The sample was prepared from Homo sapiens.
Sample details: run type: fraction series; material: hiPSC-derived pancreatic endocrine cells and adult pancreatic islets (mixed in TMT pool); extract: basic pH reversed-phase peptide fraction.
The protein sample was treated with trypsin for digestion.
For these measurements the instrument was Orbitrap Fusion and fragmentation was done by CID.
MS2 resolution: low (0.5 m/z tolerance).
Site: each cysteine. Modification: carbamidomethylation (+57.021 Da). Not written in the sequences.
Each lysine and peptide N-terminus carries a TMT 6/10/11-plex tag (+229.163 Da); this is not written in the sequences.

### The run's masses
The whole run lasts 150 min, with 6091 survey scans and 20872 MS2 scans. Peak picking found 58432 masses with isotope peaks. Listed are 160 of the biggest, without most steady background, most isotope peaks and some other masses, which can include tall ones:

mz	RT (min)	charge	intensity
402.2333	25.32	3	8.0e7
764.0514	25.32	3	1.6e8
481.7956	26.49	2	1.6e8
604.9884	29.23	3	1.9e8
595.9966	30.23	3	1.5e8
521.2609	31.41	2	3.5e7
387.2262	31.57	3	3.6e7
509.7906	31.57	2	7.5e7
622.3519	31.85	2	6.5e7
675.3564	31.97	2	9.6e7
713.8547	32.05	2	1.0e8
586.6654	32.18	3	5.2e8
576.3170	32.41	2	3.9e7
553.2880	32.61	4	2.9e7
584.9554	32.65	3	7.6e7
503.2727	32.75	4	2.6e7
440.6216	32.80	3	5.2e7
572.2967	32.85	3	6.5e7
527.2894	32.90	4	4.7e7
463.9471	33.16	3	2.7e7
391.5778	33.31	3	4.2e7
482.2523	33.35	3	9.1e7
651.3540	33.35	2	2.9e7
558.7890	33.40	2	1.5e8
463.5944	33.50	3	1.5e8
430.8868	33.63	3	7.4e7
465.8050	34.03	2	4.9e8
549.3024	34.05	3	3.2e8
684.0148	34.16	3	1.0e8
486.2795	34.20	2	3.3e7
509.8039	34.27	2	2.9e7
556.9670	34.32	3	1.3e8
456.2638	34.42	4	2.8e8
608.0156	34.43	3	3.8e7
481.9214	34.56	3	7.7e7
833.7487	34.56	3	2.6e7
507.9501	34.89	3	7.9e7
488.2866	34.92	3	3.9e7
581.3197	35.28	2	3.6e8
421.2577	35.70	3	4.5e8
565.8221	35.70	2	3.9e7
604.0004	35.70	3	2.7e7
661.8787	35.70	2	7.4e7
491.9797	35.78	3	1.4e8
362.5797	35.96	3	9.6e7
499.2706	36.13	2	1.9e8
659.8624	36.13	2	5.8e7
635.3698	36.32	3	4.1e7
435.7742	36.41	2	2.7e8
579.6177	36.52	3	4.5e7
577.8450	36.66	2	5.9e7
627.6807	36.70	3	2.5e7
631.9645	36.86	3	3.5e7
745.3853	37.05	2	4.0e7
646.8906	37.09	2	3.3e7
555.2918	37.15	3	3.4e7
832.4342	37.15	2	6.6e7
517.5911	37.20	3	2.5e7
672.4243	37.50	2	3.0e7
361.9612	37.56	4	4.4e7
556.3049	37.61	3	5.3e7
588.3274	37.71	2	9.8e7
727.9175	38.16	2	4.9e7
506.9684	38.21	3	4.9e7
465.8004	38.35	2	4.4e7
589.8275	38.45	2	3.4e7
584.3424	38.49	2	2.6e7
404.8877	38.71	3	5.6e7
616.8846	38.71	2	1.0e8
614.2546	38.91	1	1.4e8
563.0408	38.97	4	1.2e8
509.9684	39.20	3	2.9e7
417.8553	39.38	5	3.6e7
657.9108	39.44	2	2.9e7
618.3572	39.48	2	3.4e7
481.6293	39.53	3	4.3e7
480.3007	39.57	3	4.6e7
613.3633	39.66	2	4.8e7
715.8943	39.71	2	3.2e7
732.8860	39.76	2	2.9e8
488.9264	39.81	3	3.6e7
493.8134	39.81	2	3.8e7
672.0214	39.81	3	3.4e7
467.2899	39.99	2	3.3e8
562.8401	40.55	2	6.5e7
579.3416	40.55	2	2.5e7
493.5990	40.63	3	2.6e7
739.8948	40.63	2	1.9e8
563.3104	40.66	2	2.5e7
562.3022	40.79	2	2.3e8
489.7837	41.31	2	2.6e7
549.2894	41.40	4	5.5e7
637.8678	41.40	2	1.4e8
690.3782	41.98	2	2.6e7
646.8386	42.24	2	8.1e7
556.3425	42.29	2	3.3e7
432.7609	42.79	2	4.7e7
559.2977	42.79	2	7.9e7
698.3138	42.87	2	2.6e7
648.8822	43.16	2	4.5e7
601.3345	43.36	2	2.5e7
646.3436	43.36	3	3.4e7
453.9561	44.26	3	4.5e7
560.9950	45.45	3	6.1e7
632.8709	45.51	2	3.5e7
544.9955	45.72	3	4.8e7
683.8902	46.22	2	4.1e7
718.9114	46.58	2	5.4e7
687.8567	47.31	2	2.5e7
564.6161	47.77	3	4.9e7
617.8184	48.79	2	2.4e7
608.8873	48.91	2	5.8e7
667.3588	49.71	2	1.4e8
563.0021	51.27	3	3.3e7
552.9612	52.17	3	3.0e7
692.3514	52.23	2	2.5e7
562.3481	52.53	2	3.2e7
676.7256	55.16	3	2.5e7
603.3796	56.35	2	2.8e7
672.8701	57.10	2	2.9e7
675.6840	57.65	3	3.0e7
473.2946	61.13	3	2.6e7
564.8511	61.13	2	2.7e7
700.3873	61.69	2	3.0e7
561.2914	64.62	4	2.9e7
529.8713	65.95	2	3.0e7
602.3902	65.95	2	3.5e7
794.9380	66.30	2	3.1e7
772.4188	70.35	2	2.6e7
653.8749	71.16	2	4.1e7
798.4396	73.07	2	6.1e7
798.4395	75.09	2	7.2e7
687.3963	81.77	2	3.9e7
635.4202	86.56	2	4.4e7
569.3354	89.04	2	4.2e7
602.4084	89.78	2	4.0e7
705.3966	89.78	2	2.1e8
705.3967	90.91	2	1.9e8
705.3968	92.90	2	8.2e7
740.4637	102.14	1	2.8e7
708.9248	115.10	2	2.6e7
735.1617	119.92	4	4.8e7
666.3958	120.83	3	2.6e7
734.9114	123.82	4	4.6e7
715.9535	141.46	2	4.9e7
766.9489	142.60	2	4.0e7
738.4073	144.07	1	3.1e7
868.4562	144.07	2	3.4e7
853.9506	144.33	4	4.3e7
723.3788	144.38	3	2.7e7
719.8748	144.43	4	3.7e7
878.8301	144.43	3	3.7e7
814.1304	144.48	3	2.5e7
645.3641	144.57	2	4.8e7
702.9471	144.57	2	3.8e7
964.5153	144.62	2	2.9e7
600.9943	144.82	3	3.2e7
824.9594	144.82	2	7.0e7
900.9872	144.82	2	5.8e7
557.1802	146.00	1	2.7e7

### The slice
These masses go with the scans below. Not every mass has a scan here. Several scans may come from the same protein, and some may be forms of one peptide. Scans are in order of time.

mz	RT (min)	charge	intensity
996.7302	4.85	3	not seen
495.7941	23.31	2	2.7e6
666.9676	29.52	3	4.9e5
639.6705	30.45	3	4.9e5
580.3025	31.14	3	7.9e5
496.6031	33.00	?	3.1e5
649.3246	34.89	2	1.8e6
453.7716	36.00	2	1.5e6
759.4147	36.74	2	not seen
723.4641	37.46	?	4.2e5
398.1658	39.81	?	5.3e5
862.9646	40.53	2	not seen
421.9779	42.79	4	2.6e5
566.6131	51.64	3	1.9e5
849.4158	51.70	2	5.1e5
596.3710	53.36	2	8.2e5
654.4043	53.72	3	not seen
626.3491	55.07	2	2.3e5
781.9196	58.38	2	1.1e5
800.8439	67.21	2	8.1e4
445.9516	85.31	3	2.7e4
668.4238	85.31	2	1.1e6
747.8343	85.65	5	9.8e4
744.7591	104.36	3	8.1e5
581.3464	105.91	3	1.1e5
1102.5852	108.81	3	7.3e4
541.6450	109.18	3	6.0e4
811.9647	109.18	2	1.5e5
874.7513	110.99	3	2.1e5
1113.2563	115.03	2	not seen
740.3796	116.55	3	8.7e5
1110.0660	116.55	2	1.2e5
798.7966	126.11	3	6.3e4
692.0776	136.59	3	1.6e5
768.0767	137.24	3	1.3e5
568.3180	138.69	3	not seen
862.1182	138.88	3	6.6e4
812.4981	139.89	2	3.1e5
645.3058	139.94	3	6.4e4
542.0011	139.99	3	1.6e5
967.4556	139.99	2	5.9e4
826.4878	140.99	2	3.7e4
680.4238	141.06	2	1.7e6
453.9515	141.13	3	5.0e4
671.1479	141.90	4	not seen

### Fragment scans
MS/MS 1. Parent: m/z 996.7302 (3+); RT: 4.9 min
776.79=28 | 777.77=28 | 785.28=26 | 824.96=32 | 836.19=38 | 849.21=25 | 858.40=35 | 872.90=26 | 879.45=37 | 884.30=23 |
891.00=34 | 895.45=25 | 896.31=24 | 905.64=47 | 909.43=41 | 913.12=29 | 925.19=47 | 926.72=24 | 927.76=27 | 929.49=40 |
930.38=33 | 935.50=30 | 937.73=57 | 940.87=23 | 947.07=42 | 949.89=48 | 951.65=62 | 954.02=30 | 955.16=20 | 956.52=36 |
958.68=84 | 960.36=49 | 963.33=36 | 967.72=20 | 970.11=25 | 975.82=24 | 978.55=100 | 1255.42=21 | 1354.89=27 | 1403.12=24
Peak assignments: no assignments
Peptide call: no reliable match

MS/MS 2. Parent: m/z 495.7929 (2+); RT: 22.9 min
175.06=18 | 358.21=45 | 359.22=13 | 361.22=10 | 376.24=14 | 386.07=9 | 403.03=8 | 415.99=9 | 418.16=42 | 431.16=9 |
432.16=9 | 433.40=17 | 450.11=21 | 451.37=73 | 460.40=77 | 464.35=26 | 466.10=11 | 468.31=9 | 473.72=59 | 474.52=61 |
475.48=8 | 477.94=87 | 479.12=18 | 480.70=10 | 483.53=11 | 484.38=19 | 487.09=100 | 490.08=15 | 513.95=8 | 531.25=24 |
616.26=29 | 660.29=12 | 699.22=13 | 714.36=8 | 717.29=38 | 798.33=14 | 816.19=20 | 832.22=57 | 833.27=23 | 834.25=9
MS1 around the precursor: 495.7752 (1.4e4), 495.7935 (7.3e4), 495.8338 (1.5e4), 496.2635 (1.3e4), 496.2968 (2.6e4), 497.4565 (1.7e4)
Peak assignments:
| m/z | ion |
|---|---|
| 175.06 | y1 |
| 531.25 | y5 |
| 660.29 | y6 |
| 460.40 | b2 |
| 616.26 | b4 |
| 717.29 | b5 |
| 798.33 | b6-H2O |
| 432.16 | a2 |
| 487.09 | p-H2O 2+ |
Peptide call: TEGVTVR
Confidence: 99%
Could also be: -

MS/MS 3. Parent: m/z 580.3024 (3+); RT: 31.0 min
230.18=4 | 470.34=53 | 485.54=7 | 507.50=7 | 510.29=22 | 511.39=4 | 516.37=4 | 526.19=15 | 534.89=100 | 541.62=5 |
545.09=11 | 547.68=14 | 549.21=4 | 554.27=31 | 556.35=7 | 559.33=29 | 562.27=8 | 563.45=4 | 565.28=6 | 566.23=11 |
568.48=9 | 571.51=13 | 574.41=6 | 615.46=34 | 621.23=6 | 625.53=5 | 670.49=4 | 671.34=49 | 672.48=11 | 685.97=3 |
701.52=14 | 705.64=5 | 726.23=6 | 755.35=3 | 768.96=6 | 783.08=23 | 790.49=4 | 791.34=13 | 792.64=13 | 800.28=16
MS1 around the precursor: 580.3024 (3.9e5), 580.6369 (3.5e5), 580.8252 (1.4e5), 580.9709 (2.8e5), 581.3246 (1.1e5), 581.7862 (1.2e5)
Peak assignments:
| m/z | ion |
|---|---|
| 510.29 | y4 |
| 726.23 | y6 |
| 470.34 | y8 2+ |
| 534.89 | y9 2+ |
| 556.35 | b4 |
| 671.34 | b5 |
| 800.28 | b6 |
| 507.50 | b8 2+ |
| 615.46 | b10 2+ |
| 701.52 | b12 2+ |
| 783.08 | b13 2+ |
| 526.19 | y9-NH3 2+ or y9-H2O 2+ |
| 511.39 | y4 13C |
| 672.48 | b5 13C |
Peptide call: VGVADEGRTDTAYR
Confidence: 99%
Could also be: -

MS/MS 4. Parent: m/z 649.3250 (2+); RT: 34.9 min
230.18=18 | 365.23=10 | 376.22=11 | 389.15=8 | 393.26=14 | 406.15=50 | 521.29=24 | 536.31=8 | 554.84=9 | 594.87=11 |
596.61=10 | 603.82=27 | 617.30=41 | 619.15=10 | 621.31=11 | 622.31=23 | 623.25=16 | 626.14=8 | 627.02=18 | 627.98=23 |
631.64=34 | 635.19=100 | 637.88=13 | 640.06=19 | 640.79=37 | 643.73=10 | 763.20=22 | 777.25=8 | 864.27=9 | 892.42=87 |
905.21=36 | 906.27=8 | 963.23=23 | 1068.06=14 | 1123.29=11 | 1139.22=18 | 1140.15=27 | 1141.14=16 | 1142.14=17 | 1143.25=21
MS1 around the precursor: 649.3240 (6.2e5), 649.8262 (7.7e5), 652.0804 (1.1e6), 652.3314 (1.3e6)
Peak assignments:
| m/z | ion |
|---|---|
| 406.15 | y3 |
| 777.25 | y6 |
| 905.21 | y8 |
| 393.26 | b1 |
| 521.29 | b3 |
| 763.20 | b5 |
| 892.42 | b6 |
| 963.23 | b7 |
| 1123.29 | b8 |
| 365.23 | a1 |
| 622.31 | a4 |
| 389.15 | y3-NH3 or y6 2+ |
| 906.27 | y8 13C |
Peptide call: YGAELEACR
Confidence: 99%
Could also be: -

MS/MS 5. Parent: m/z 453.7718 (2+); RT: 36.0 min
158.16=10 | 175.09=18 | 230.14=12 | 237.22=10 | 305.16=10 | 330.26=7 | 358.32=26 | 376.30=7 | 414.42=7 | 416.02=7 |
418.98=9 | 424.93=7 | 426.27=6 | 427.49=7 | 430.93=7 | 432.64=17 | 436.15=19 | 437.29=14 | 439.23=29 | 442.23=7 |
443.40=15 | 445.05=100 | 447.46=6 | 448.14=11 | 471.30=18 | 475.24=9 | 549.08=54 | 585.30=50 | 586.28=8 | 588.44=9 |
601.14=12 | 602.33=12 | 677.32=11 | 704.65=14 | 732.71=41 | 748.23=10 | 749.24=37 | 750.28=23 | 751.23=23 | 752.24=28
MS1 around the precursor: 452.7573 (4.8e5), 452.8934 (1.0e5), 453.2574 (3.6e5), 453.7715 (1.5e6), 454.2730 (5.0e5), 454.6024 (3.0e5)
Peak assignments:
| m/z | ion |
|---|---|
| 175.09 | y1 |
| 436.15 | y4 |
| 549.08 | y5 |
| 358.32 | b2 |
| 471.30 | b3 |
| 585.30 | b5 |
| 158.16 | y1-NH3 |
| 305.16 | y2-NH3 |
| 330.26 | a2 |
| 443.40 | a3 |
| 445.05 | p-H2O 2+ |
| 586.28 | b5 13C |
Peptide call: GALGGFR
Confidence: 95%
Could also be: -

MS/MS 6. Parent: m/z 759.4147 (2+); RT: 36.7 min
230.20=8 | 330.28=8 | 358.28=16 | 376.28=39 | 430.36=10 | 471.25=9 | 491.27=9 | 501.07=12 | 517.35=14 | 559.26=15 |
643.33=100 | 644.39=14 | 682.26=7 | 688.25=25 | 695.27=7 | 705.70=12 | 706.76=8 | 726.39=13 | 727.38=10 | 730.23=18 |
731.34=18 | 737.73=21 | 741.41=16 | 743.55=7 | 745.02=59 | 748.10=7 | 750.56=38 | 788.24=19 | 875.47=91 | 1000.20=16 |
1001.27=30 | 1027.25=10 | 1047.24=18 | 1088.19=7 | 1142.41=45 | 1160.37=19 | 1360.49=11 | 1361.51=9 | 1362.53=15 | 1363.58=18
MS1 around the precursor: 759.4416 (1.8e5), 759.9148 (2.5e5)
Peak assignments:
| m/z | ion |
|---|---|
| 376.28 | y1 |
| 491.27 | y2 |
| 788.24 | y5 |
| 875.47 | y6 |
| 1047.24 | y8 |
| 1160.37 | y9 |
| 471.25 | b2 |
| 643.33 | b4 |
| 730.23 | b5 |
| 1027.25 | b8 |
| 1142.41 | b9 |
| 330.28 | a1 |
| 358.28 | b1 or y1-H2O |
| 750.56 | p-H2O 2+ |
| 644.39 | b4 13C |
Peptide call: QLGDSPAEDK
Confidence: 99%
Could also be: -

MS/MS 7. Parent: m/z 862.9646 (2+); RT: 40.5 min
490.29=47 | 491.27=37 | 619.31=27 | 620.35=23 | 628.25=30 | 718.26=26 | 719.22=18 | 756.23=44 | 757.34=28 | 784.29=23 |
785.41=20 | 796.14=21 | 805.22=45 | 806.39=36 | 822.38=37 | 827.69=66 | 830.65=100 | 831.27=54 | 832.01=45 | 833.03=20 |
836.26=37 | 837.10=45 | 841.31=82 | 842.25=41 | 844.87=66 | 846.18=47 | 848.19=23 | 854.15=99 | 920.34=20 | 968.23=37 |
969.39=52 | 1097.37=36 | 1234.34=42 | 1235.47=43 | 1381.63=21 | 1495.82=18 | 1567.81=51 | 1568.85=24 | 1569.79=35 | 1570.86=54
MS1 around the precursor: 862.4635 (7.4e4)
Peak assignments:
| m/z | ion |
|---|---|
| 490.29 | y3 |
| 619.31 | y4 |
| 718.26 | y5 |
| 805.22 | y6 |
| 968.23 | y7 |
| 628.25 | b3 |
| 756.23 | b4 |
| 1234.34 | b8 |
| 854.15 | p-NH3 2+ |
| 757.34 | b4 13C |
Peptide call: NFHQYSVEGGK via the M+1 peak
Confidence: 70%
Could also be: NFHQ[+0.9840]YSVEGGK - 30%
The extra dalton could be deamidation or an isotope peak.

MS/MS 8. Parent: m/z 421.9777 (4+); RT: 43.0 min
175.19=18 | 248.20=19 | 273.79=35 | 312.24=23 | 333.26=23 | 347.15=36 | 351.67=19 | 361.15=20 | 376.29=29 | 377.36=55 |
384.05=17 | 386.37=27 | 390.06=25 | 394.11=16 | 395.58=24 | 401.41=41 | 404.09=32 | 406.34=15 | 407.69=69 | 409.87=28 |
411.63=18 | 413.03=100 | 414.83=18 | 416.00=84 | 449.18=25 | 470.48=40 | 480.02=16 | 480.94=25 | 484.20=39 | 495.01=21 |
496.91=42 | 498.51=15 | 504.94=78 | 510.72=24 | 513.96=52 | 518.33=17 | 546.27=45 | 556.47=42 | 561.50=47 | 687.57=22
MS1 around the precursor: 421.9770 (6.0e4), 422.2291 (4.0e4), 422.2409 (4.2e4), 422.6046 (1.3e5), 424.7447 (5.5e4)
Peak assignments:
| m/z | ion |
|---|---|
| 175.19 | y1 |
| 312.24 | y2 |
| 449.18 | y3 |
| 546.27 | y4 |
| 273.79 | y4 2+ |
| 496.91 | y8 2+ |
| 377.36 | y9 3+ |
| 556.47 | b3 |
| 347.15 | b4 2+ |
| 470.48 | b6 2+ |
| 513.96 | b7 2+ |
| 687.57 | b10 2+ |
Peptide call: LNVHMDSIPHHR
Confidence: 99%
Could also be: -

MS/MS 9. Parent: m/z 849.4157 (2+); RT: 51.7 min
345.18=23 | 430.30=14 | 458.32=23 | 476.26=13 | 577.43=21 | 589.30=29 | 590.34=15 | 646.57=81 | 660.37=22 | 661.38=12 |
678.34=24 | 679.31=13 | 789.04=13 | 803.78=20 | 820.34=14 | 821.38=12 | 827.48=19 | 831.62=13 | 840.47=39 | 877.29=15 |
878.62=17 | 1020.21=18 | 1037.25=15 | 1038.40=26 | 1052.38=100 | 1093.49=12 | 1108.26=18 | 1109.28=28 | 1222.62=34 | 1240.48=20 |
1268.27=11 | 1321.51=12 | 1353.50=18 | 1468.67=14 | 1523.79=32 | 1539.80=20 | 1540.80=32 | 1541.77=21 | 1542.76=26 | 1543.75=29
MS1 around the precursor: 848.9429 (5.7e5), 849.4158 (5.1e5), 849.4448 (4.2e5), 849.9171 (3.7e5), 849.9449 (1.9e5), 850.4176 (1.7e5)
Peak assignments:
| m/z | ion |
|---|---|
| 476.26 | y4 |
| 1052.38 | y9 |
| 430.30 | b2 |
| 646.57 | b4 |
| 1093.49 | b8 |
| 1222.62 | b9 |
| 1321.51 | b10 |
| 1523.79 | b12 |
| 458.32 | y4-H2O |
| 840.47 | p-H2O 2+ |
Peptide call: SLTDSCSLEVSDR
Confidence: 98%
Could also be: -

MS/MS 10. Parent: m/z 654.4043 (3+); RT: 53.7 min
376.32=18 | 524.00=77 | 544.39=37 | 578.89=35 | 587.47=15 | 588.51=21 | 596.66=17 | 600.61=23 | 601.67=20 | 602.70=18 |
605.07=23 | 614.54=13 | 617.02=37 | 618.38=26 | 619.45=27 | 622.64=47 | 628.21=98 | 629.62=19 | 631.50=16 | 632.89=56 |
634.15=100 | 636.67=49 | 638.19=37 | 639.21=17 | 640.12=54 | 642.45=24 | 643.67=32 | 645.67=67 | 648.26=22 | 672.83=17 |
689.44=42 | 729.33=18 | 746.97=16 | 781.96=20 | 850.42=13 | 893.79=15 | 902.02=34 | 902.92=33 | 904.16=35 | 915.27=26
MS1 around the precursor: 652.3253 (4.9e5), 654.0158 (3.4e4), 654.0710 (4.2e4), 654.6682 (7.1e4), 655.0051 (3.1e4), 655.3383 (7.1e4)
Peak assignments:
| m/z | ion |
|---|---|
| 376.32 | y1 |
| 588.51 | y3 |
| 689.44 | y4 |
| 524.00 | y5 2+ |
| 617.02 | y7 2+ |
| 614.54 | b3 |
| 729.33 | b4 |
| 915.27 | b6 |
| 636.67 | b7 2+ |
Peptide call: IRDDADKTVIK
Confidence: 95%
Could also be: -

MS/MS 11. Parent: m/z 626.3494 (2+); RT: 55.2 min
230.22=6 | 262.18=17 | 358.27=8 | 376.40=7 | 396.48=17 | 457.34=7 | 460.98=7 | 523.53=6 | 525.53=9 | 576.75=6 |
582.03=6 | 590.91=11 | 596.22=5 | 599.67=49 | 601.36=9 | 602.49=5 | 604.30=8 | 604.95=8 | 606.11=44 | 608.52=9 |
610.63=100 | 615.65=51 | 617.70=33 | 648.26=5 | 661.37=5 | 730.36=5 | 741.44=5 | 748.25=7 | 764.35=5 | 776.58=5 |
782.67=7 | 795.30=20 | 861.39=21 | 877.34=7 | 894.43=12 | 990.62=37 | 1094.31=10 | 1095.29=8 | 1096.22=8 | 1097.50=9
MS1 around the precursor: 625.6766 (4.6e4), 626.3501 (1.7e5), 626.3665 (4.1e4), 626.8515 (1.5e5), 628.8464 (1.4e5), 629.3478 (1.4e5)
Peak assignments:
| m/z | ion |
|---|---|
| 262.18 | y2 |
| 648.26 | y6 |
| 795.30 | y7 |
| 894.43 | y8 |
| 358.27 | b1 |
| 457.34 | b2 |
| 604.30 | b3 |
| 661.37 | b4 |
| 748.25 | b5 |
| 861.39 | b6 |
| 990.62 | b7 |
| 877.34 | y8-NH3 |
| 730.36 | b5-H2O |
| 617.70 | p-H2O 2+ |
Peptide call: QVFGSLESR
Confidence: 99%
Could also be: -

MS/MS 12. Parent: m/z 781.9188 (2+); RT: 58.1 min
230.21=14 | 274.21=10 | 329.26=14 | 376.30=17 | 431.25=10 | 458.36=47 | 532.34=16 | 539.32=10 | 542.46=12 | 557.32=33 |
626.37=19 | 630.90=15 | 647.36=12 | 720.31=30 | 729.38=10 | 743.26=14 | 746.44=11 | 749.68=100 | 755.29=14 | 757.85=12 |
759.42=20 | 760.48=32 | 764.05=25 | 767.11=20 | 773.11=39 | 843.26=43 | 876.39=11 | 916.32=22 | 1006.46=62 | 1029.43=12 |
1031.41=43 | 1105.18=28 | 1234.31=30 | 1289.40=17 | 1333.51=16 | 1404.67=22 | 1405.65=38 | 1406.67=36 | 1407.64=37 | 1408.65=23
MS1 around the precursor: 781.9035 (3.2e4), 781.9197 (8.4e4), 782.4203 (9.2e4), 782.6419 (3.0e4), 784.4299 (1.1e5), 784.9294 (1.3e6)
Peak assignments:
| m/z | ion |
|---|---|
| 376.30 | y1 |
| 626.37 | y3 |
| 843.26 | y5 |
| 1006.46 | y6 |
| 1234.31 | y8 |
| 329.26 | b1 |
| 458.36 | b2 |
| 557.32 | b3 |
| 720.31 | b4 |
| 759.42 | b5-H2O |
| 539.32 | y2 or b3-H2O |
| 773.11 | p-H2O 2+ |
Peptide call: VEVYGCSYK
Confidence: 99%
Could also be: -

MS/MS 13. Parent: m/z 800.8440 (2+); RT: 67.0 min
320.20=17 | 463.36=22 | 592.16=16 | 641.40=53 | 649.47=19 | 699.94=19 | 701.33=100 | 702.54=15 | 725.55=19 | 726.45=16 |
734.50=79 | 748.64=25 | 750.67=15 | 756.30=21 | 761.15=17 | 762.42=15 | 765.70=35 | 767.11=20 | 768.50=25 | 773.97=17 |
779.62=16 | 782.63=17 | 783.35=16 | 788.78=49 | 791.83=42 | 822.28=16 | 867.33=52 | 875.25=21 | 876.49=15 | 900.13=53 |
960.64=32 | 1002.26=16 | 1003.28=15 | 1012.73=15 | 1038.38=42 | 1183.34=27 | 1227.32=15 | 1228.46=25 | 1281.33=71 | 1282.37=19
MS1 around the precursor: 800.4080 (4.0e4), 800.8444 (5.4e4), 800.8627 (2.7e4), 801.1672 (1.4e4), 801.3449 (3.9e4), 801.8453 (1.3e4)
Peak assignments:
| m/z | ion |
|---|---|
| 320.20 | y2 |
| 900.13 | y7 |
| 701.33 | b4 |
| 875.25 | b6 |
| 1038.38 | b7 |
| 1281.33 | b9 |
| 791.83 | p-H2O 2+ |
| 1282.37 | b9 13C |
Peptide call: DCPVSSYNEWD
Confidence: 99%
Could also be: -

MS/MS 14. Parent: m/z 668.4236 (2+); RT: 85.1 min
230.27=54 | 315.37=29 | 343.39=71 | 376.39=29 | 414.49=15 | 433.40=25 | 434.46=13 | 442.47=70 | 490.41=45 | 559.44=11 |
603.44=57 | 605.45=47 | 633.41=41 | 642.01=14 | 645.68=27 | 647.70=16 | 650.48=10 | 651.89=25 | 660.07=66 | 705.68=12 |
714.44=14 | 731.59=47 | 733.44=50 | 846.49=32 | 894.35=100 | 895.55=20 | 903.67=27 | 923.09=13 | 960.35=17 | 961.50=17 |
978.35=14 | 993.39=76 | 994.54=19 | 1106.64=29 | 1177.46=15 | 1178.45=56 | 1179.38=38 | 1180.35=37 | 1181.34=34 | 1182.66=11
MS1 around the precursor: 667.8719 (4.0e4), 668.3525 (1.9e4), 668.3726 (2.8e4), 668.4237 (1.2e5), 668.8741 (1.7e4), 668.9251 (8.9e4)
Peak assignments:
| m/z | ion |
|---|---|
| 376.39 | y1 |
| 490.41 | y2 |
| 603.44 | y3 |
| 731.59 | y4 |
| 894.35 | y5 |
| 993.39 | y6 |
| 343.39 | b1 |
| 442.47 | b2 |
| 605.45 | b3 |
| 733.44 | b4 |
| 846.49 | b5 |
| 714.44 | y4-NH3 |
| 315.37 | a1 |
| 414.49 | a2 |
| 994.54 | y6 13C |
Peptide call: LVYQLNK
Confidence: 99%
Could also be: -

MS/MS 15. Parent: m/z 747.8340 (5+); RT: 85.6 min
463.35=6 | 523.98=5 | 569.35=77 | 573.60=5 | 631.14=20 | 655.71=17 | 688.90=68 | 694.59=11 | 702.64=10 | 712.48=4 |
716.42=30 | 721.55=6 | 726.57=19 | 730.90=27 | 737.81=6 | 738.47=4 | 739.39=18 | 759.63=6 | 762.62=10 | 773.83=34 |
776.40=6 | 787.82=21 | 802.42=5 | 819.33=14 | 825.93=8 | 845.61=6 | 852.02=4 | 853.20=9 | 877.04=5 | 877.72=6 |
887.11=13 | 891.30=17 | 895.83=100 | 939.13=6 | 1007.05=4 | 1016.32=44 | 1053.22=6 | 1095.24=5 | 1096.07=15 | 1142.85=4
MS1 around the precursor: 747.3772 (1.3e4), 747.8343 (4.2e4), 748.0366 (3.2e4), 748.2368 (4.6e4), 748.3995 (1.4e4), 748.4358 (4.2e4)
Peak assignments:
| m/z | ion |
|---|---|
| 463.35 | y2 |
| 523.98 | y5 2+ |
| 702.64 | y6 2+ |
| 802.42 | y8 2+ |
| 853.20 | y9 2+ |
| 939.13 | y11 2+ |
| 655.71 | y12 3+ |
| 1096.07 | y14 2+ |
| 730.90 | y14 3+ |
| 787.82 | y16 3+ |
| 825.93 | y17 3+ |
| 573.60 | b7 2+ |
| 631.14 | b8 2+ |
| 773.83 | b11 2+ |
| 1016.32 | b16 2+ |
Peptide call: TASVLSKDDVAPESGDTTVKKPESK
Confidence: 99%
Could also be: -

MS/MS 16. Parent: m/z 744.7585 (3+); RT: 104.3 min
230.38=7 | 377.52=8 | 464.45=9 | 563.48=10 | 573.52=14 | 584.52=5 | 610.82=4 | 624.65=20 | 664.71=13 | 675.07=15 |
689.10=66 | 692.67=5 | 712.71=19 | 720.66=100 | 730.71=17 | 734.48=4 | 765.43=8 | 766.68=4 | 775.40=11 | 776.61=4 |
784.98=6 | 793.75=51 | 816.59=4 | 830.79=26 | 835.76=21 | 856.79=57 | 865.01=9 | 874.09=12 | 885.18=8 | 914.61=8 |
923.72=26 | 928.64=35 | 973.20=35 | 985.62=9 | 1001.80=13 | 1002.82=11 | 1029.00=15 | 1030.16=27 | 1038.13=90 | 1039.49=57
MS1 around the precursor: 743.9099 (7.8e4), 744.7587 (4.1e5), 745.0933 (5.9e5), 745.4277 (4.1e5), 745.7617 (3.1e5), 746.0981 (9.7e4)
Peak assignments:
| m/z | ion |
|---|---|
| 573.52 | y5 |
| 856.79 | y8 |
| 985.62 | y9 |
| 720.66 | y11 2+ |
| 835.76 | y13 2+ |
| 885.18 | y14 2+ |
| 928.64 | y15 2+ |
| 377.52 | b1 |
| 464.45 | b2 |
| 563.48 | b3 |
| 664.71 | b4 |
| 793.75 | b5 |
| 624.65 | b7 2+ |
| 689.10 | b8 2+ |
| 830.79 | b11 2+ |
| 874.09 | b12 2+ |
| 923.72 | b13 2+ |
| 973.20 | b14 2+ |
Peptide call: FSVTEPKEPGESVVIR
Confidence: 99%
Could also be: -

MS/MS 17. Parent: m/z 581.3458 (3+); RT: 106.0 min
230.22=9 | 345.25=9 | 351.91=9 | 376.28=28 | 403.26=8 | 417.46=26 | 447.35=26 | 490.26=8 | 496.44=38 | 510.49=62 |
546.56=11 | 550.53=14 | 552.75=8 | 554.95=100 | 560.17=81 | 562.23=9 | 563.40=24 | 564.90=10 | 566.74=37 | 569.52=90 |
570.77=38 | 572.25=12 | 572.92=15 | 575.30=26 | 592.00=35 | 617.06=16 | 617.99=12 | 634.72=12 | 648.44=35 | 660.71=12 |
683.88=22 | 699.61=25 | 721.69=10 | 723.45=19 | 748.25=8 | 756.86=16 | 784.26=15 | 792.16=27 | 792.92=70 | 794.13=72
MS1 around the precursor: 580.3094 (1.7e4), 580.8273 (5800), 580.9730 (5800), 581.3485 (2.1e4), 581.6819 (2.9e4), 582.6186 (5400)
Peak assignments:
| m/z | ion |
|---|---|
| 376.28 | y1 |
| 447.35 | y2 |
| 560.17 | y3 |
| 723.45 | y4 |
| 699.61 | y7 2+ |
| 345.25 | b1 |
| 351.91 | b2 2+ |
| 417.46 | b3 2+ |
| 510.49 | b4 2+ |
| 592.00 | b5 2+ |
| 648.44 | b6 2+ |
| 683.88 | b7 2+ |
Peptide call: DKMWYLAK
Confidence: 99%
Could also be: -

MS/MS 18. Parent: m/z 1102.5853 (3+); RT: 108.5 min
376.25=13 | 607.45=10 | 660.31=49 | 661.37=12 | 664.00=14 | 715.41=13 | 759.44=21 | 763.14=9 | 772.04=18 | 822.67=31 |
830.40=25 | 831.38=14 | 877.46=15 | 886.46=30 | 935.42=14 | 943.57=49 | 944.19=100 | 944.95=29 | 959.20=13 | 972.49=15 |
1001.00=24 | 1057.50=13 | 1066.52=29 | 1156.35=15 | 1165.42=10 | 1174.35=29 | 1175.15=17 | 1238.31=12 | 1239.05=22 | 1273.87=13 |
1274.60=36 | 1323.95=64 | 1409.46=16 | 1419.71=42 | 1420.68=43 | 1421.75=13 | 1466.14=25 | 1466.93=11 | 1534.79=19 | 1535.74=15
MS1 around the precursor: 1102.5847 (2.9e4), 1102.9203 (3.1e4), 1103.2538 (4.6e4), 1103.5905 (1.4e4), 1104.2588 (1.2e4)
Peak assignments:
| m/z | ion |
|---|---|
| 376.25 | y1 |
| 660.31 | y4 |
| 759.44 | y5 |
| 830.40 | y6 |
| 1419.71 | y12 |
| 1534.79 | y13 |
| 715.41 | b2 |
| 943.57 | b4 |
| 1057.50 | b5 |
| 607.45 | b7 2+ |
| 664.00 | b8 2+ |
| 772.04 | b10 2+ |
| 822.67 | b11 2+ |
| 886.46 | b12 2+ |
| 944.19 | b13 2+ |
| 972.49 | b14 2+ |
| 1001.00 | b15 2+ |
| 1274.60 | b20 2+ |
| 1323.95 | b21 2+ |
| 1409.46 | b23 2+ |
| 877.46 | b12-H2O 2+ |
| 935.42 | b13-NH3 2+ or b13-H2O 2+ |
| 1066.52 | b16 2+ or y19-H2O 2+ |
| 1174.35 | b18 2+ or y9 |
| 661.37 | y4 13C |
| 831.38 | y6 13C |
| 1420.68 | y12 13C |
| 1535.74 | y13 13C |
Peptide call: QKPMNVGLSETQN[+0.9840]GGMSQEAVGNIK
Confidence: 98%
Could also be: -

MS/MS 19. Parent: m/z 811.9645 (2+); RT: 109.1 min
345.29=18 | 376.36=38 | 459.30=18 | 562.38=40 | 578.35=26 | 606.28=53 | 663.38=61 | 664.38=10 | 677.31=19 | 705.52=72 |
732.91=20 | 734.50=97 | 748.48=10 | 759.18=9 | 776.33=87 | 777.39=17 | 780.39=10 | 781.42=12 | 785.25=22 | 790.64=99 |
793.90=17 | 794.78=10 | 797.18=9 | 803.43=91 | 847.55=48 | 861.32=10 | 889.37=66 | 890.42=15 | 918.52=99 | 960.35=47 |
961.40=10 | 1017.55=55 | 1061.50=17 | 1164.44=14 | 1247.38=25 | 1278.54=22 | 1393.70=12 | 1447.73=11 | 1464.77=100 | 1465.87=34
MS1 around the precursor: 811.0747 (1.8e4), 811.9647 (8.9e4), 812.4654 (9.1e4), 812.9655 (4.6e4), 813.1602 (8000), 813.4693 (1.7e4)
Peak assignments:
| m/z | ion |
|---|---|
| 376.36 | y1 |
| 562.38 | y3 |
| 663.38 | y4 |
| 734.50 | y5 |
| 847.55 | y6 |
| 918.52 | y7 |
| 1017.55 | y8 |
| 1164.44 | y9 |
| 1278.54 | y10 |
| 345.29 | b1 |
| 459.30 | b2 |
| 606.28 | b3 |
| 705.52 | b4 |
| 776.33 | b5 |
| 889.37 | b6 |
| 960.35 | b7 |
| 1061.50 | b8 |
| 578.35 | a3 |
| 677.31 | a4 |
| 748.48 | a5 |
| 803.43 | p-H2O 2+ |
| 664.38 | y4 13C |
| 777.39 | b5 13C |
| 890.42 | b6 13C |
| 961.40 | b7 13C |
Peptide call: DNFVALATGEK
Confidence: 99%
Could also be: -

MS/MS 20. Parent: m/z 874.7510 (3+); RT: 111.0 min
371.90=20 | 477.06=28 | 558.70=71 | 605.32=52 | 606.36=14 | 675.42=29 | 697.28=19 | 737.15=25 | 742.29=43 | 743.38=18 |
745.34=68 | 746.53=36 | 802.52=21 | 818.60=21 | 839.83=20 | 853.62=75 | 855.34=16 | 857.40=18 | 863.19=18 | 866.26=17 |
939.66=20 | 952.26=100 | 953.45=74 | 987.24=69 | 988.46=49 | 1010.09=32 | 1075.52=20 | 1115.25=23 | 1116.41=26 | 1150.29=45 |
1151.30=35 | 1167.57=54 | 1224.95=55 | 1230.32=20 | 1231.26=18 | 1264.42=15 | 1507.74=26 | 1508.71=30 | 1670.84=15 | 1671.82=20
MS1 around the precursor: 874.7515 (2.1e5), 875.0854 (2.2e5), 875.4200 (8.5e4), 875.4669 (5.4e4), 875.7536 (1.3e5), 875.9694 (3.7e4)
Peak assignments:
| m/z | ion |
|---|---|
| 605.32 | y5 |
| 742.29 | y6 |
| 371.90 | y6 2+ |
| 855.34 | y7 |
| 952.26 | y8 |
| 477.06 | y8 2+ |
| 1115.25 | y9 |
| 1230.32 | y10 |
| 737.15 | y12 2+ |
| 818.60 | y13 2+ |
| 939.66 | y15 2+ |
| 745.34 | b5 |
| 987.24 | b7 |
| 1150.29 | b8 |
| 1264.42 | b9 |
| 697.28 | b10 2+ |
| 1507.74 | b11 |
| 1670.84 | b12 |
| 1224.95 | b19 2+ |
| 866.26 | y14-NH3 2+ or y14-H2O 2+ |
| 606.36 | y5 13C |
| 743.38 | y6 13C |
| 746.53 | b5 13C |
| 953.45 | y8 13C |
| 1151.30 | b8 13C |
| 1231.26 | y10 13C |
| 1508.71 | b11 13C |
| 1671.82 | b12 13C |
Peptide call: PTMADELYNQDYPIHSVEDR
Confidence: 99%
Could also be: -

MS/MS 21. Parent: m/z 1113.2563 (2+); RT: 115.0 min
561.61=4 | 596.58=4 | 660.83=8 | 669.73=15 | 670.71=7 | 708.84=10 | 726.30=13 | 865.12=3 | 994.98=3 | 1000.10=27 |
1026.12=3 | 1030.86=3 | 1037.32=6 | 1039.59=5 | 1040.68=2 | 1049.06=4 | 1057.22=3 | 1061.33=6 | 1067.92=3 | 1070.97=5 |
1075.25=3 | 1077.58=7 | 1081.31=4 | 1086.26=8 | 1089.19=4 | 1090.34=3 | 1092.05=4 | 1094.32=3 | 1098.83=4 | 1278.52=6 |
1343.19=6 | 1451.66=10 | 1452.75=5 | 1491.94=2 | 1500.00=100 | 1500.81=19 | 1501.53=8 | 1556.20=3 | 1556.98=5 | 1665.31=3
Peak assignments: no assignments
Peptide call: no confident match

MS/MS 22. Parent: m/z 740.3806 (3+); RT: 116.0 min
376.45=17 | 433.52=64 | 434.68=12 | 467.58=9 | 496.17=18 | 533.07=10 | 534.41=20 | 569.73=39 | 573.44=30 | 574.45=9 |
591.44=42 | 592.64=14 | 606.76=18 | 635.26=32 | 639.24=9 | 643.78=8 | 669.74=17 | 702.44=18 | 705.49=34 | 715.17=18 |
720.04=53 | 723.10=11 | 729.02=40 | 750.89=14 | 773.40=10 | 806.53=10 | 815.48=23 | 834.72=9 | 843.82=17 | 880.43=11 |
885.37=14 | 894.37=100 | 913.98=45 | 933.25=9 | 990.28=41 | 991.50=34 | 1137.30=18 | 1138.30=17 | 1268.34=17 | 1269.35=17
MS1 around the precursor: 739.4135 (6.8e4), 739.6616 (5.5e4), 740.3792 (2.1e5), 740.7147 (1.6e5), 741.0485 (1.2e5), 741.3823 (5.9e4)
Peak assignments:
| m/z | ion |
|---|---|
| 433.52 | y2 |
| 534.41 | y3 |
| 990.28 | b7 |
| 569.73 | b8 2+ |
| 635.26 | b9 2+ |
| 715.17 | b10 2+ |
| 843.82 | b13 2+ |
| 894.37 | b14 2+ |
| 773.40 | y6-H2O |
| 591.44 | y4 or b3 |
| 702.44 | b4-H2O or y5-H2O |
| 720.04 | y5 or b4 |
| 434.68 | y2 13C |
Peptide call: VVYENGVFMCAEGTGK
Confidence: 99%
Could also be: -

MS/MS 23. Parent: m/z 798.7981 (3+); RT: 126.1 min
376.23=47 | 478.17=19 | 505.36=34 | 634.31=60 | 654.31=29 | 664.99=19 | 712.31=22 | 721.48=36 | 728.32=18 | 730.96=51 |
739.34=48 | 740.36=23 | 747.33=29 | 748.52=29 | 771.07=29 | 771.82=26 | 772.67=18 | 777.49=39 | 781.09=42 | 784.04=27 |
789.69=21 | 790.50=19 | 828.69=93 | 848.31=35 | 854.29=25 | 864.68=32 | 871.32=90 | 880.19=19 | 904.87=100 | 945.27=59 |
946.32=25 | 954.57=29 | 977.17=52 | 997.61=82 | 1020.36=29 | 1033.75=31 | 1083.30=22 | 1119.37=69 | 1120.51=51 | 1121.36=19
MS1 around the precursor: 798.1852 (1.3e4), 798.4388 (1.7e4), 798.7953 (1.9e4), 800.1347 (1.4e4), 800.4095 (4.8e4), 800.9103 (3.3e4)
Peak assignments:
| m/z | ion |
|---|---|
| 376.23 | y1 |
| 505.36 | y2 |
| 739.34 | y4 |
| 854.29 | y5 |
| 871.32 | y11 2+ |
| 977.17 | y13 2+ |
| 1033.75 | y14 2+ |
| 654.31 | b4 |
| 664.99 | b8 2+ |
| 721.48 | b9 2+ |
| 771.07 | b10 2+ |
| 828.69 | b11 2+ |
| 945.27 | b13 2+ |
| 712.31 | b9-H2O 2+ |
| 740.36 | y4 13C |
Peptide call: VLPDKETSLVDAYEK
Confidence: 99%
Could also be: -

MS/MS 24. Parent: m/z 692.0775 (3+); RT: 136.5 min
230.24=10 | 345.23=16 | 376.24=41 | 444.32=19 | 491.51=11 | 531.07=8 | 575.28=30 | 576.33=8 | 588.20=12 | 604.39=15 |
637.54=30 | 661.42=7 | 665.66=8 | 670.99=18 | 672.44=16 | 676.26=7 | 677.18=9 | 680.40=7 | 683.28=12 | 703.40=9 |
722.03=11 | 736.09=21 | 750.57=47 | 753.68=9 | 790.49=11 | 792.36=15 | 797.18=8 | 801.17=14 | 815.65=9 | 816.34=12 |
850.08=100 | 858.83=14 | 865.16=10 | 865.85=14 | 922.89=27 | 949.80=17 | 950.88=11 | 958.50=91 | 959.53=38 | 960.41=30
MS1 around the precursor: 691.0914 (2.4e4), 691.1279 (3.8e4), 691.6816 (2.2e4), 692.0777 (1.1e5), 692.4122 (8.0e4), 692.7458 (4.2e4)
Peak assignments:
| m/z | ion |
|---|---|
| 376.24 | y1 |
| 604.39 | y3 |
| 703.40 | y4 |
| 531.07 | y5 2+ |
| 588.20 | y6 2+ |
| 637.54 | y7 2+ |
| 750.57 | y9 2+ |
| 816.34 | y10 2+ |
| 865.85 | y11 2+ |
| 345.23 | b1 |
| 444.32 | b2 |
| 575.28 | b3 |
| 672.44 | b4 |
| 736.09 | b9 2+ |
| 792.36 | b10 2+ |
| 850.08 | b11 2+ |
| 576.33 | b3 13C |
Peptide call: DVMPEVNKVLDK
Confidence: 99%
Could also be: -

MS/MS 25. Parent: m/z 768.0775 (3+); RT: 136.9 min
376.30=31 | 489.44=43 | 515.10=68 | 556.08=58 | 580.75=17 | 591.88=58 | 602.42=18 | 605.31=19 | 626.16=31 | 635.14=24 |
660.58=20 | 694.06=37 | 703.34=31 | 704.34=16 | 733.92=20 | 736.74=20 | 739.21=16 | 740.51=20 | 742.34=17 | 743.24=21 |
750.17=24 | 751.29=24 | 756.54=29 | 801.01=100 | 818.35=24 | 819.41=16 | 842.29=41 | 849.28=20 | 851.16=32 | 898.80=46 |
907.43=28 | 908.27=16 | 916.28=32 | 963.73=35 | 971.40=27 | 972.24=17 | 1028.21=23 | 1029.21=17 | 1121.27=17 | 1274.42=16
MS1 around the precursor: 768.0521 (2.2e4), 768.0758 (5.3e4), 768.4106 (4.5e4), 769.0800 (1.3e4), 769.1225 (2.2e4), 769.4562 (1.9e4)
Peak assignments:
| m/z | ion |
|---|---|
| 376.30 | y1 |
| 489.44 | y2 |
| 602.42 | y3 |
| 703.34 | y4 |
| 818.35 | y5 |
| 1121.27 | y8 |
| 694.06 | y11 2+ |
| 751.29 | y12 2+ |
| 801.01 | y13 2+ |
| 849.28 | y14 2+ |
| 971.40 | y16 2+ |
| 605.31 | b3 |
| 916.28 | b6 |
| 556.08 | b8 2+ |
| 635.14 | b10 2+ |
| 851.16 | b14 2+ |
| 907.43 | b15 2+ |
| 963.73 | b16 2+ |
| 733.92 | b12-H2O 2+ |
| 704.34 | y4 13C |
Peptide call: MPFPVN[+0.9840]HGASSEDTLLK
Confidence: 95%
Could also be: -

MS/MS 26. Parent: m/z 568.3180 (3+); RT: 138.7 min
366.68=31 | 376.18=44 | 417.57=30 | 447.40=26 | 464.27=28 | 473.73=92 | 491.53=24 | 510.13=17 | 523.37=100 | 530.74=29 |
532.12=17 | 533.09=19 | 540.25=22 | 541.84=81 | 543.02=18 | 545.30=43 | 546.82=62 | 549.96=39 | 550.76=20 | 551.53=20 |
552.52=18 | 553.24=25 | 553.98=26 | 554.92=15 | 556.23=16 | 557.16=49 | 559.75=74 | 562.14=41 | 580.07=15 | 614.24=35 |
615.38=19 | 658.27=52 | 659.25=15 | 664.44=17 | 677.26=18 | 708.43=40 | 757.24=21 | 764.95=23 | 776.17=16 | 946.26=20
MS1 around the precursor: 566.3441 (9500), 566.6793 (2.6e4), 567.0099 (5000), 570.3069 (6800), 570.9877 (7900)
Peak assignments:
| m/z | ion |
|---|---|
| 545.30 | y4 |
| 658.27 | y5 |
| 757.24 | y6 |
| 677.26 | b4 |
| 776.17 | b5 |
| 417.57 | b6 2+ |
| 946.26 | b7 |
| 473.73 | b7 2+ |
| 523.37 | b8 2+ |
| 580.07 | b9 2+ |
| 708.43 | b11 2+ |
| 764.95 | b12 2+ |
| 464.27 | y8 2+ or a2 |
Peptide call: M[+15.9949]DQGVGLVLQELR
Confidence: 99%
Could also be: -

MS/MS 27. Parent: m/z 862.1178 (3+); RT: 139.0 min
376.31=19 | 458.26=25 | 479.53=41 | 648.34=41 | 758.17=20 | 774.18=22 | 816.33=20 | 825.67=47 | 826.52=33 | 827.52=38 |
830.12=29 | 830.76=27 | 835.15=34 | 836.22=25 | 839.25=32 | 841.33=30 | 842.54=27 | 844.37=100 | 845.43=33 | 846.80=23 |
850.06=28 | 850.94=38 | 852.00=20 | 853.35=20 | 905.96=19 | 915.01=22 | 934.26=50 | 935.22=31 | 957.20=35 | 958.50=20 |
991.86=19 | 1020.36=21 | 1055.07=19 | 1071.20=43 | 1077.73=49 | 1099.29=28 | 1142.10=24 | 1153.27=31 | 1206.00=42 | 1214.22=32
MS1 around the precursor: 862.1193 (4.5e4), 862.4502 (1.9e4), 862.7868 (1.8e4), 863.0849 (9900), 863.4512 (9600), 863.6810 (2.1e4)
Peak assignments:
| m/z | ion |
|---|---|
| 774.18 | y6 |
| 934.26 | y7 |
| 1071.20 | y8 |
| 758.17 | y12 2+ |
| 1099.29 | y18 2+ |
| 648.34 | b4 |
| 844.37 | b6 |
| 957.20 | b7 |
| 825.67 | b13 2+ |
| 905.96 | b14 2+ |
| 1077.73 | b17 2+ |
| 1206.00 | b19 2+ |
| 816.33 | a6 |
| 845.43 | b6 13C |
| 935.22 | y7 13C |
Peptide call: ASPYPVILSLENHCTLEQQR
Confidence: 99%
Could also be: -

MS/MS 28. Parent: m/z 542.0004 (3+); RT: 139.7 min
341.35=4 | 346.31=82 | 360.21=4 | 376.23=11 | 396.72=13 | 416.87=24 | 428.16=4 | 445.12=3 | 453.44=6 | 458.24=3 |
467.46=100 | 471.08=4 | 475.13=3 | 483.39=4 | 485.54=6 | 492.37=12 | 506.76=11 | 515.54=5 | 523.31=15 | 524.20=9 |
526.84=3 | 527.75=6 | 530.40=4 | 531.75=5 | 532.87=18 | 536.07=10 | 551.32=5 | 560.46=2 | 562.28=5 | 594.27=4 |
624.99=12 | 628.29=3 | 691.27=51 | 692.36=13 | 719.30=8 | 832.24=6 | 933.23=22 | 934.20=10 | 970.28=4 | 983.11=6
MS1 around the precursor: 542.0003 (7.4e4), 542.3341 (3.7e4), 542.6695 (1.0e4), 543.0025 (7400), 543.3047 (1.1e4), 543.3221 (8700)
Peak assignments:
| m/z | ion |
|---|---|
| 376.23 | y1 |
| 523.31 | y2 |
| 594.27 | y3 |
| 691.27 | y4 |
| 346.31 | y4 2+ |
| 396.72 | y5 2+ |
| 453.44 | y6 2+ |
| 492.37 | b2 |
| 719.30 | b4 |
| 832.24 | b5 |
| 416.87 | b5 2+ |
| 933.23 | b6 |
| 467.46 | b6 2+ |
| 551.32 | b8 2+ |
| 624.99 | b9 2+ |
| 458.24 | b6-H2O 2+ |
| 506.76 | b7-H2O 2+ |
| 536.07 | p-H2O 3+ |
| 692.36 | y4 13C |
| 934.20 | b6 13C |
Peptide call: YVVQITPAFK
Confidence: 99%
Could also be: -

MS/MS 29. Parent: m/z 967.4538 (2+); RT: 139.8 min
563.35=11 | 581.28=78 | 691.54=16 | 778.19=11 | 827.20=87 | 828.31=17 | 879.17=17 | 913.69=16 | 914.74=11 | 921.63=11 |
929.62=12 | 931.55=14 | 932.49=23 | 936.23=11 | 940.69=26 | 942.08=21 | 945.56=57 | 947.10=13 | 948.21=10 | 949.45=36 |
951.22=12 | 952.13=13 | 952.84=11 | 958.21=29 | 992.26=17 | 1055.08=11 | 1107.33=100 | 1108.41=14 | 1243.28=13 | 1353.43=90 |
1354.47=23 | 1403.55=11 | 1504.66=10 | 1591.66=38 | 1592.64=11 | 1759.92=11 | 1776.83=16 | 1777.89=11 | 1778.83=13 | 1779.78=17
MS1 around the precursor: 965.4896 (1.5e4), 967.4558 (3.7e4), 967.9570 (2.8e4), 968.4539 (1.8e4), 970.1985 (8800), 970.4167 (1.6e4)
Peak assignments:
| m/z | ion |
|---|---|
| 581.28 | y4 |
| 827.20 | y6 |
| 942.08 | y7 |
| 1055.08 | y8 |
| 1243.28 | y10 |
| 1403.55 | y11 |
| 1504.66 | y12 |
| 1591.66 | y13 |
| 778.19 | b5 |
| 879.17 | b6 |
| 992.26 | b7 |
| 1107.33 | b8 |
| 1353.43 | b10 |
| 958.21 | p-H2O 2+ |
| 828.31 | y6 13C |
| 1108.41 | b8 13C |
| 1354.47 | b10 13C |
| 1592.64 | y13 13C |
Peptide call: LSTCSTLDMDQFMR
Confidence: 99%
Could also be: -

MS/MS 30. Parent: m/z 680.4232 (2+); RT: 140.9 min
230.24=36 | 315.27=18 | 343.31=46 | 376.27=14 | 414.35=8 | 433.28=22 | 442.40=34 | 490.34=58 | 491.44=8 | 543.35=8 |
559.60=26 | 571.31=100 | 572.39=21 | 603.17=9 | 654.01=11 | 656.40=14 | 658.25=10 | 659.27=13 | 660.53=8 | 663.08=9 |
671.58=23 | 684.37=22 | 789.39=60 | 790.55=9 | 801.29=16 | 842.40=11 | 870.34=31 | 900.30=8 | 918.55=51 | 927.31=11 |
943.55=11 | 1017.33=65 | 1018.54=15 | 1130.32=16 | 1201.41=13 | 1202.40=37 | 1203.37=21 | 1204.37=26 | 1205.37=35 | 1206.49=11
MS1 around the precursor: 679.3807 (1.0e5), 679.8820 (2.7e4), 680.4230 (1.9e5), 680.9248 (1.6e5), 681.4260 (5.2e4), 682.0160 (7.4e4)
Peak assignments:
| m/z | ion |
|---|---|
| 376.27 | y1 |
| 433.28 | y2 |
| 490.34 | y3 |
| 789.39 | y5 |
| 918.55 | y6 |
| 1017.33 | y7 |
| 343.31 | b1 |
| 442.40 | b2 |
| 571.31 | b3 |
| 684.37 | b4 |
| 870.34 | b5 |
| 927.31 | b6 |
| 659.27 | y4-NH3 |
| 900.30 | y6-H2O |
| 315.27 | a1 |
| 414.35 | a2 |
| 543.35 | a3 |
| 656.40 | a4 |
| 671.58 | p-H2O 2+ |
| 491.44 | y3 13C |
| 572.39 | b3 13C |
| 790.55 | y5 13C |
Peptide call: LVELWGGK
Confidence: 99%
Could also be: -

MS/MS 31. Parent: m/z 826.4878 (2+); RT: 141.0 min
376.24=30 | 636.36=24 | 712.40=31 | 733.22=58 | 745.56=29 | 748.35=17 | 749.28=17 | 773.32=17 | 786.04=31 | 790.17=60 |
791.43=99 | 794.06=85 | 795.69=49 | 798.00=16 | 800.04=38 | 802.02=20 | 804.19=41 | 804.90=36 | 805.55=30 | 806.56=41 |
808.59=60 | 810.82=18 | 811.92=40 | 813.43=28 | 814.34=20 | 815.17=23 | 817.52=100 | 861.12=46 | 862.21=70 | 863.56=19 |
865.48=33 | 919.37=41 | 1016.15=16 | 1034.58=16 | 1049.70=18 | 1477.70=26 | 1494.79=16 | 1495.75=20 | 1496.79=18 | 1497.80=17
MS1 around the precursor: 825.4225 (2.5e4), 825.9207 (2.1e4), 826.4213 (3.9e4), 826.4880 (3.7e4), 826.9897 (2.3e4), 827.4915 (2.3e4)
Peak assignments:
| m/z | ion |
|---|---|
| 376.24 | y1 |
| 636.36 | y3 |
| 749.28 | y4 |
| 806.56 | y5 |
| 919.37 | y6 |
| 1034.58 | y7 |
| 733.22 | b5 |
| 817.52 | p-H2O 2+ |
Peptide call: ETGTDLGIFIK
Confidence: 90%
Could also be: -

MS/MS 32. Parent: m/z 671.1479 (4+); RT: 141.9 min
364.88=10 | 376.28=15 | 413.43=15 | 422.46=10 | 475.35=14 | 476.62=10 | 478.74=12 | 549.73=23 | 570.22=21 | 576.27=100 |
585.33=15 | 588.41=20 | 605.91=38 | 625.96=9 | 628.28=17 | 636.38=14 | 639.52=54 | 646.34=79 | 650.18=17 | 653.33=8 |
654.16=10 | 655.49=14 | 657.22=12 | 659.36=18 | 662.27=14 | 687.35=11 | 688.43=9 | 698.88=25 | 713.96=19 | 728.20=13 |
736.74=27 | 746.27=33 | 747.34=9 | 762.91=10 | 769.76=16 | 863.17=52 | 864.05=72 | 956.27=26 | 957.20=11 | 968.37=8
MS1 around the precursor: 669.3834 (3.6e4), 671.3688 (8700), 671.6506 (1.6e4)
Peak assignments:
| m/z | ion |
|---|---|
| 376.28 | y1 |
| 475.35 | y2 |
| 588.41 | y3 |
| 713.96 | y9 2+ |
| 646.34 | y14 3+ |
| 659.36 | b5 |
| 746.27 | b6 |
| 628.28 | b11 2+ |
| 762.91 | b14 2+ |
| 576.27 | y12 3+ or b10-H2O 2+ |
| 747.34 | b6 13C |
Peptide call: ASEAASPLPDSPGDKLVIVK
Confidence: 90%
Could also be: -

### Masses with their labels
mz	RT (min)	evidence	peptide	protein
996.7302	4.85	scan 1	unknown	-
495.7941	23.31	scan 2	TEGVTVR	GATM
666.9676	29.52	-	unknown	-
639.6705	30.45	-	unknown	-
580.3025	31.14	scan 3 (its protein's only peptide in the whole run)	VGVADEGRTDTAYR	AARS2 (rests on one peptide)
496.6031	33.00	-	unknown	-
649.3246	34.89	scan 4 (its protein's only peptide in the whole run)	YGAELEACR	ABCB8 (rests on one peptide)
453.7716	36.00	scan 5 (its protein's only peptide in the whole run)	GALGGFR	PRKN (rests on one peptide)
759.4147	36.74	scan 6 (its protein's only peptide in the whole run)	QLGDSPAEDK	ZNF703 (rests on one peptide)
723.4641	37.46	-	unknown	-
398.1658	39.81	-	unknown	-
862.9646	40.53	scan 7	NFHQYSVEGGK via the M+1 peak (uncertain)	S100A14
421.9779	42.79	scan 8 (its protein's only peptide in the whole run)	LNVHMDSIPHHR	SELENOT (rests on one peptide)
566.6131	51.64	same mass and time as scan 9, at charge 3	SLTDSCSLEVSDR	FREM2
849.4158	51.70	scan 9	SLTDSCSLEVSDR	FREM2
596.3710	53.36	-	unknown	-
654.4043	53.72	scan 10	IRDDADKTVIK	FREM2
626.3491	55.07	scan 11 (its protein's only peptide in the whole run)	QVFGSLESR	PNMA2 (rests on one peptide)
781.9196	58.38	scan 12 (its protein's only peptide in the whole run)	VEVYGCSYK	CNTNAP5 (rests on one peptide)
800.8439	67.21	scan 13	DCPVSSYNEWD	GATM
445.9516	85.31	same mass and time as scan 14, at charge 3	LVYQLNK	MAB21L2
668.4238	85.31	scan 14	LVYQLNK	MAB21L2
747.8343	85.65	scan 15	TASVLSKDDVAPESGDTTVKKPESK	RSL1D1
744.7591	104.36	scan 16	FSVTEPKEPGESVVIR	FREM2
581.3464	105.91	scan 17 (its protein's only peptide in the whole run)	DKMWYLAK	MRPL22 (rests on one peptide)
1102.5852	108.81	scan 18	QKPMNVGLSETQN[+0.9840]GGMSQEAVGNIK	DDX18
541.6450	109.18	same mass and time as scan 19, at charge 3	DNFVALATGEK	PPIB
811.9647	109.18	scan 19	DNFVALATGEK	PPIB
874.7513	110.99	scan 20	PTMADELYNQDYPIHSVEDR	GATM
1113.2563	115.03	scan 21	unknown	-
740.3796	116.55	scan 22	VVYENGVFMCAEGTGK	DPYSL5
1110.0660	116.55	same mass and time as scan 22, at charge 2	VVYENGVFMCAEGTGK	DPYSL5
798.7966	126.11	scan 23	VLPDKETSLVDAYEK	DPYSL5
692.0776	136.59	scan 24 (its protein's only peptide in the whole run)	DVMPEVNKVLDK	GPI (rests on one peptide)
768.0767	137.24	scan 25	MPFPVN[+0.9840]HGASSEDTLLK	UCHL1
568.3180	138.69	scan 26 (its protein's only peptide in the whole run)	M[+15.9949]DQGVGLVLQELR	SGSH (rests on one peptide)
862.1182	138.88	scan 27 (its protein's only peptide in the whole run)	ASPYPVILSLENHCTLEQQR	PLCD1 (rests on one peptide)
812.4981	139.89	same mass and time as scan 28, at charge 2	YVVQITPAFK	MAB21L2 (or a close relative)
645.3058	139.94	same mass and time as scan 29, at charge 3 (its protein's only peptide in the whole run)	LSTCSTLDMDQFMR	TGFB2 (rests on one peptide)
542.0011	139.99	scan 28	YVVQITPAFK	MAB21L2 (or a close relative)
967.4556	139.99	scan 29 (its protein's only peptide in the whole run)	LSTCSTLDMDQFMR	TGFB2 (rests on one peptide)
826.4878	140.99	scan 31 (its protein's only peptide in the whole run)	ETGTDLGIFIK	PARD3B (rests on one peptide)
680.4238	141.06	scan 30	LVELWGGK	XPOT
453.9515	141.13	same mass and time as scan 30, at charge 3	LVELWGGK	XPOT
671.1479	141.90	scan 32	ASEAASPLPDSPGDKLVIVK	TNS3

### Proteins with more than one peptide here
- Scans 2, 13 and 20: 3 peptides of Glycine amidinotransferase, mitochondrial (GATM, P50440). These scans cover residues 63-73, 136-142 and 216-235 of its 423 residues.
- Scans 9, 10 and 16: 3 peptides of FRAS1-related extracellular matrix protein 2 (FREM2, Q5SZK8). These scans cover residues 909-921, 2242-2252 and 2258-2273 of its 3169 residues.
- Scans 14 and 28: 2 peptides of Protein mab-21-like 2 (MAB21L2, Q9Y586). These scans cover residues 8-14 and 166-175 of its 359 residues. 1 of the peptides could also come from a close relative.
- Scans 22 and 23: 2 peptides of Dihydropyrimidinase-related protein 5 (DPYSL5, Q9BPU6). These scans cover residues 101-115 and 445-460 of its 564 residues.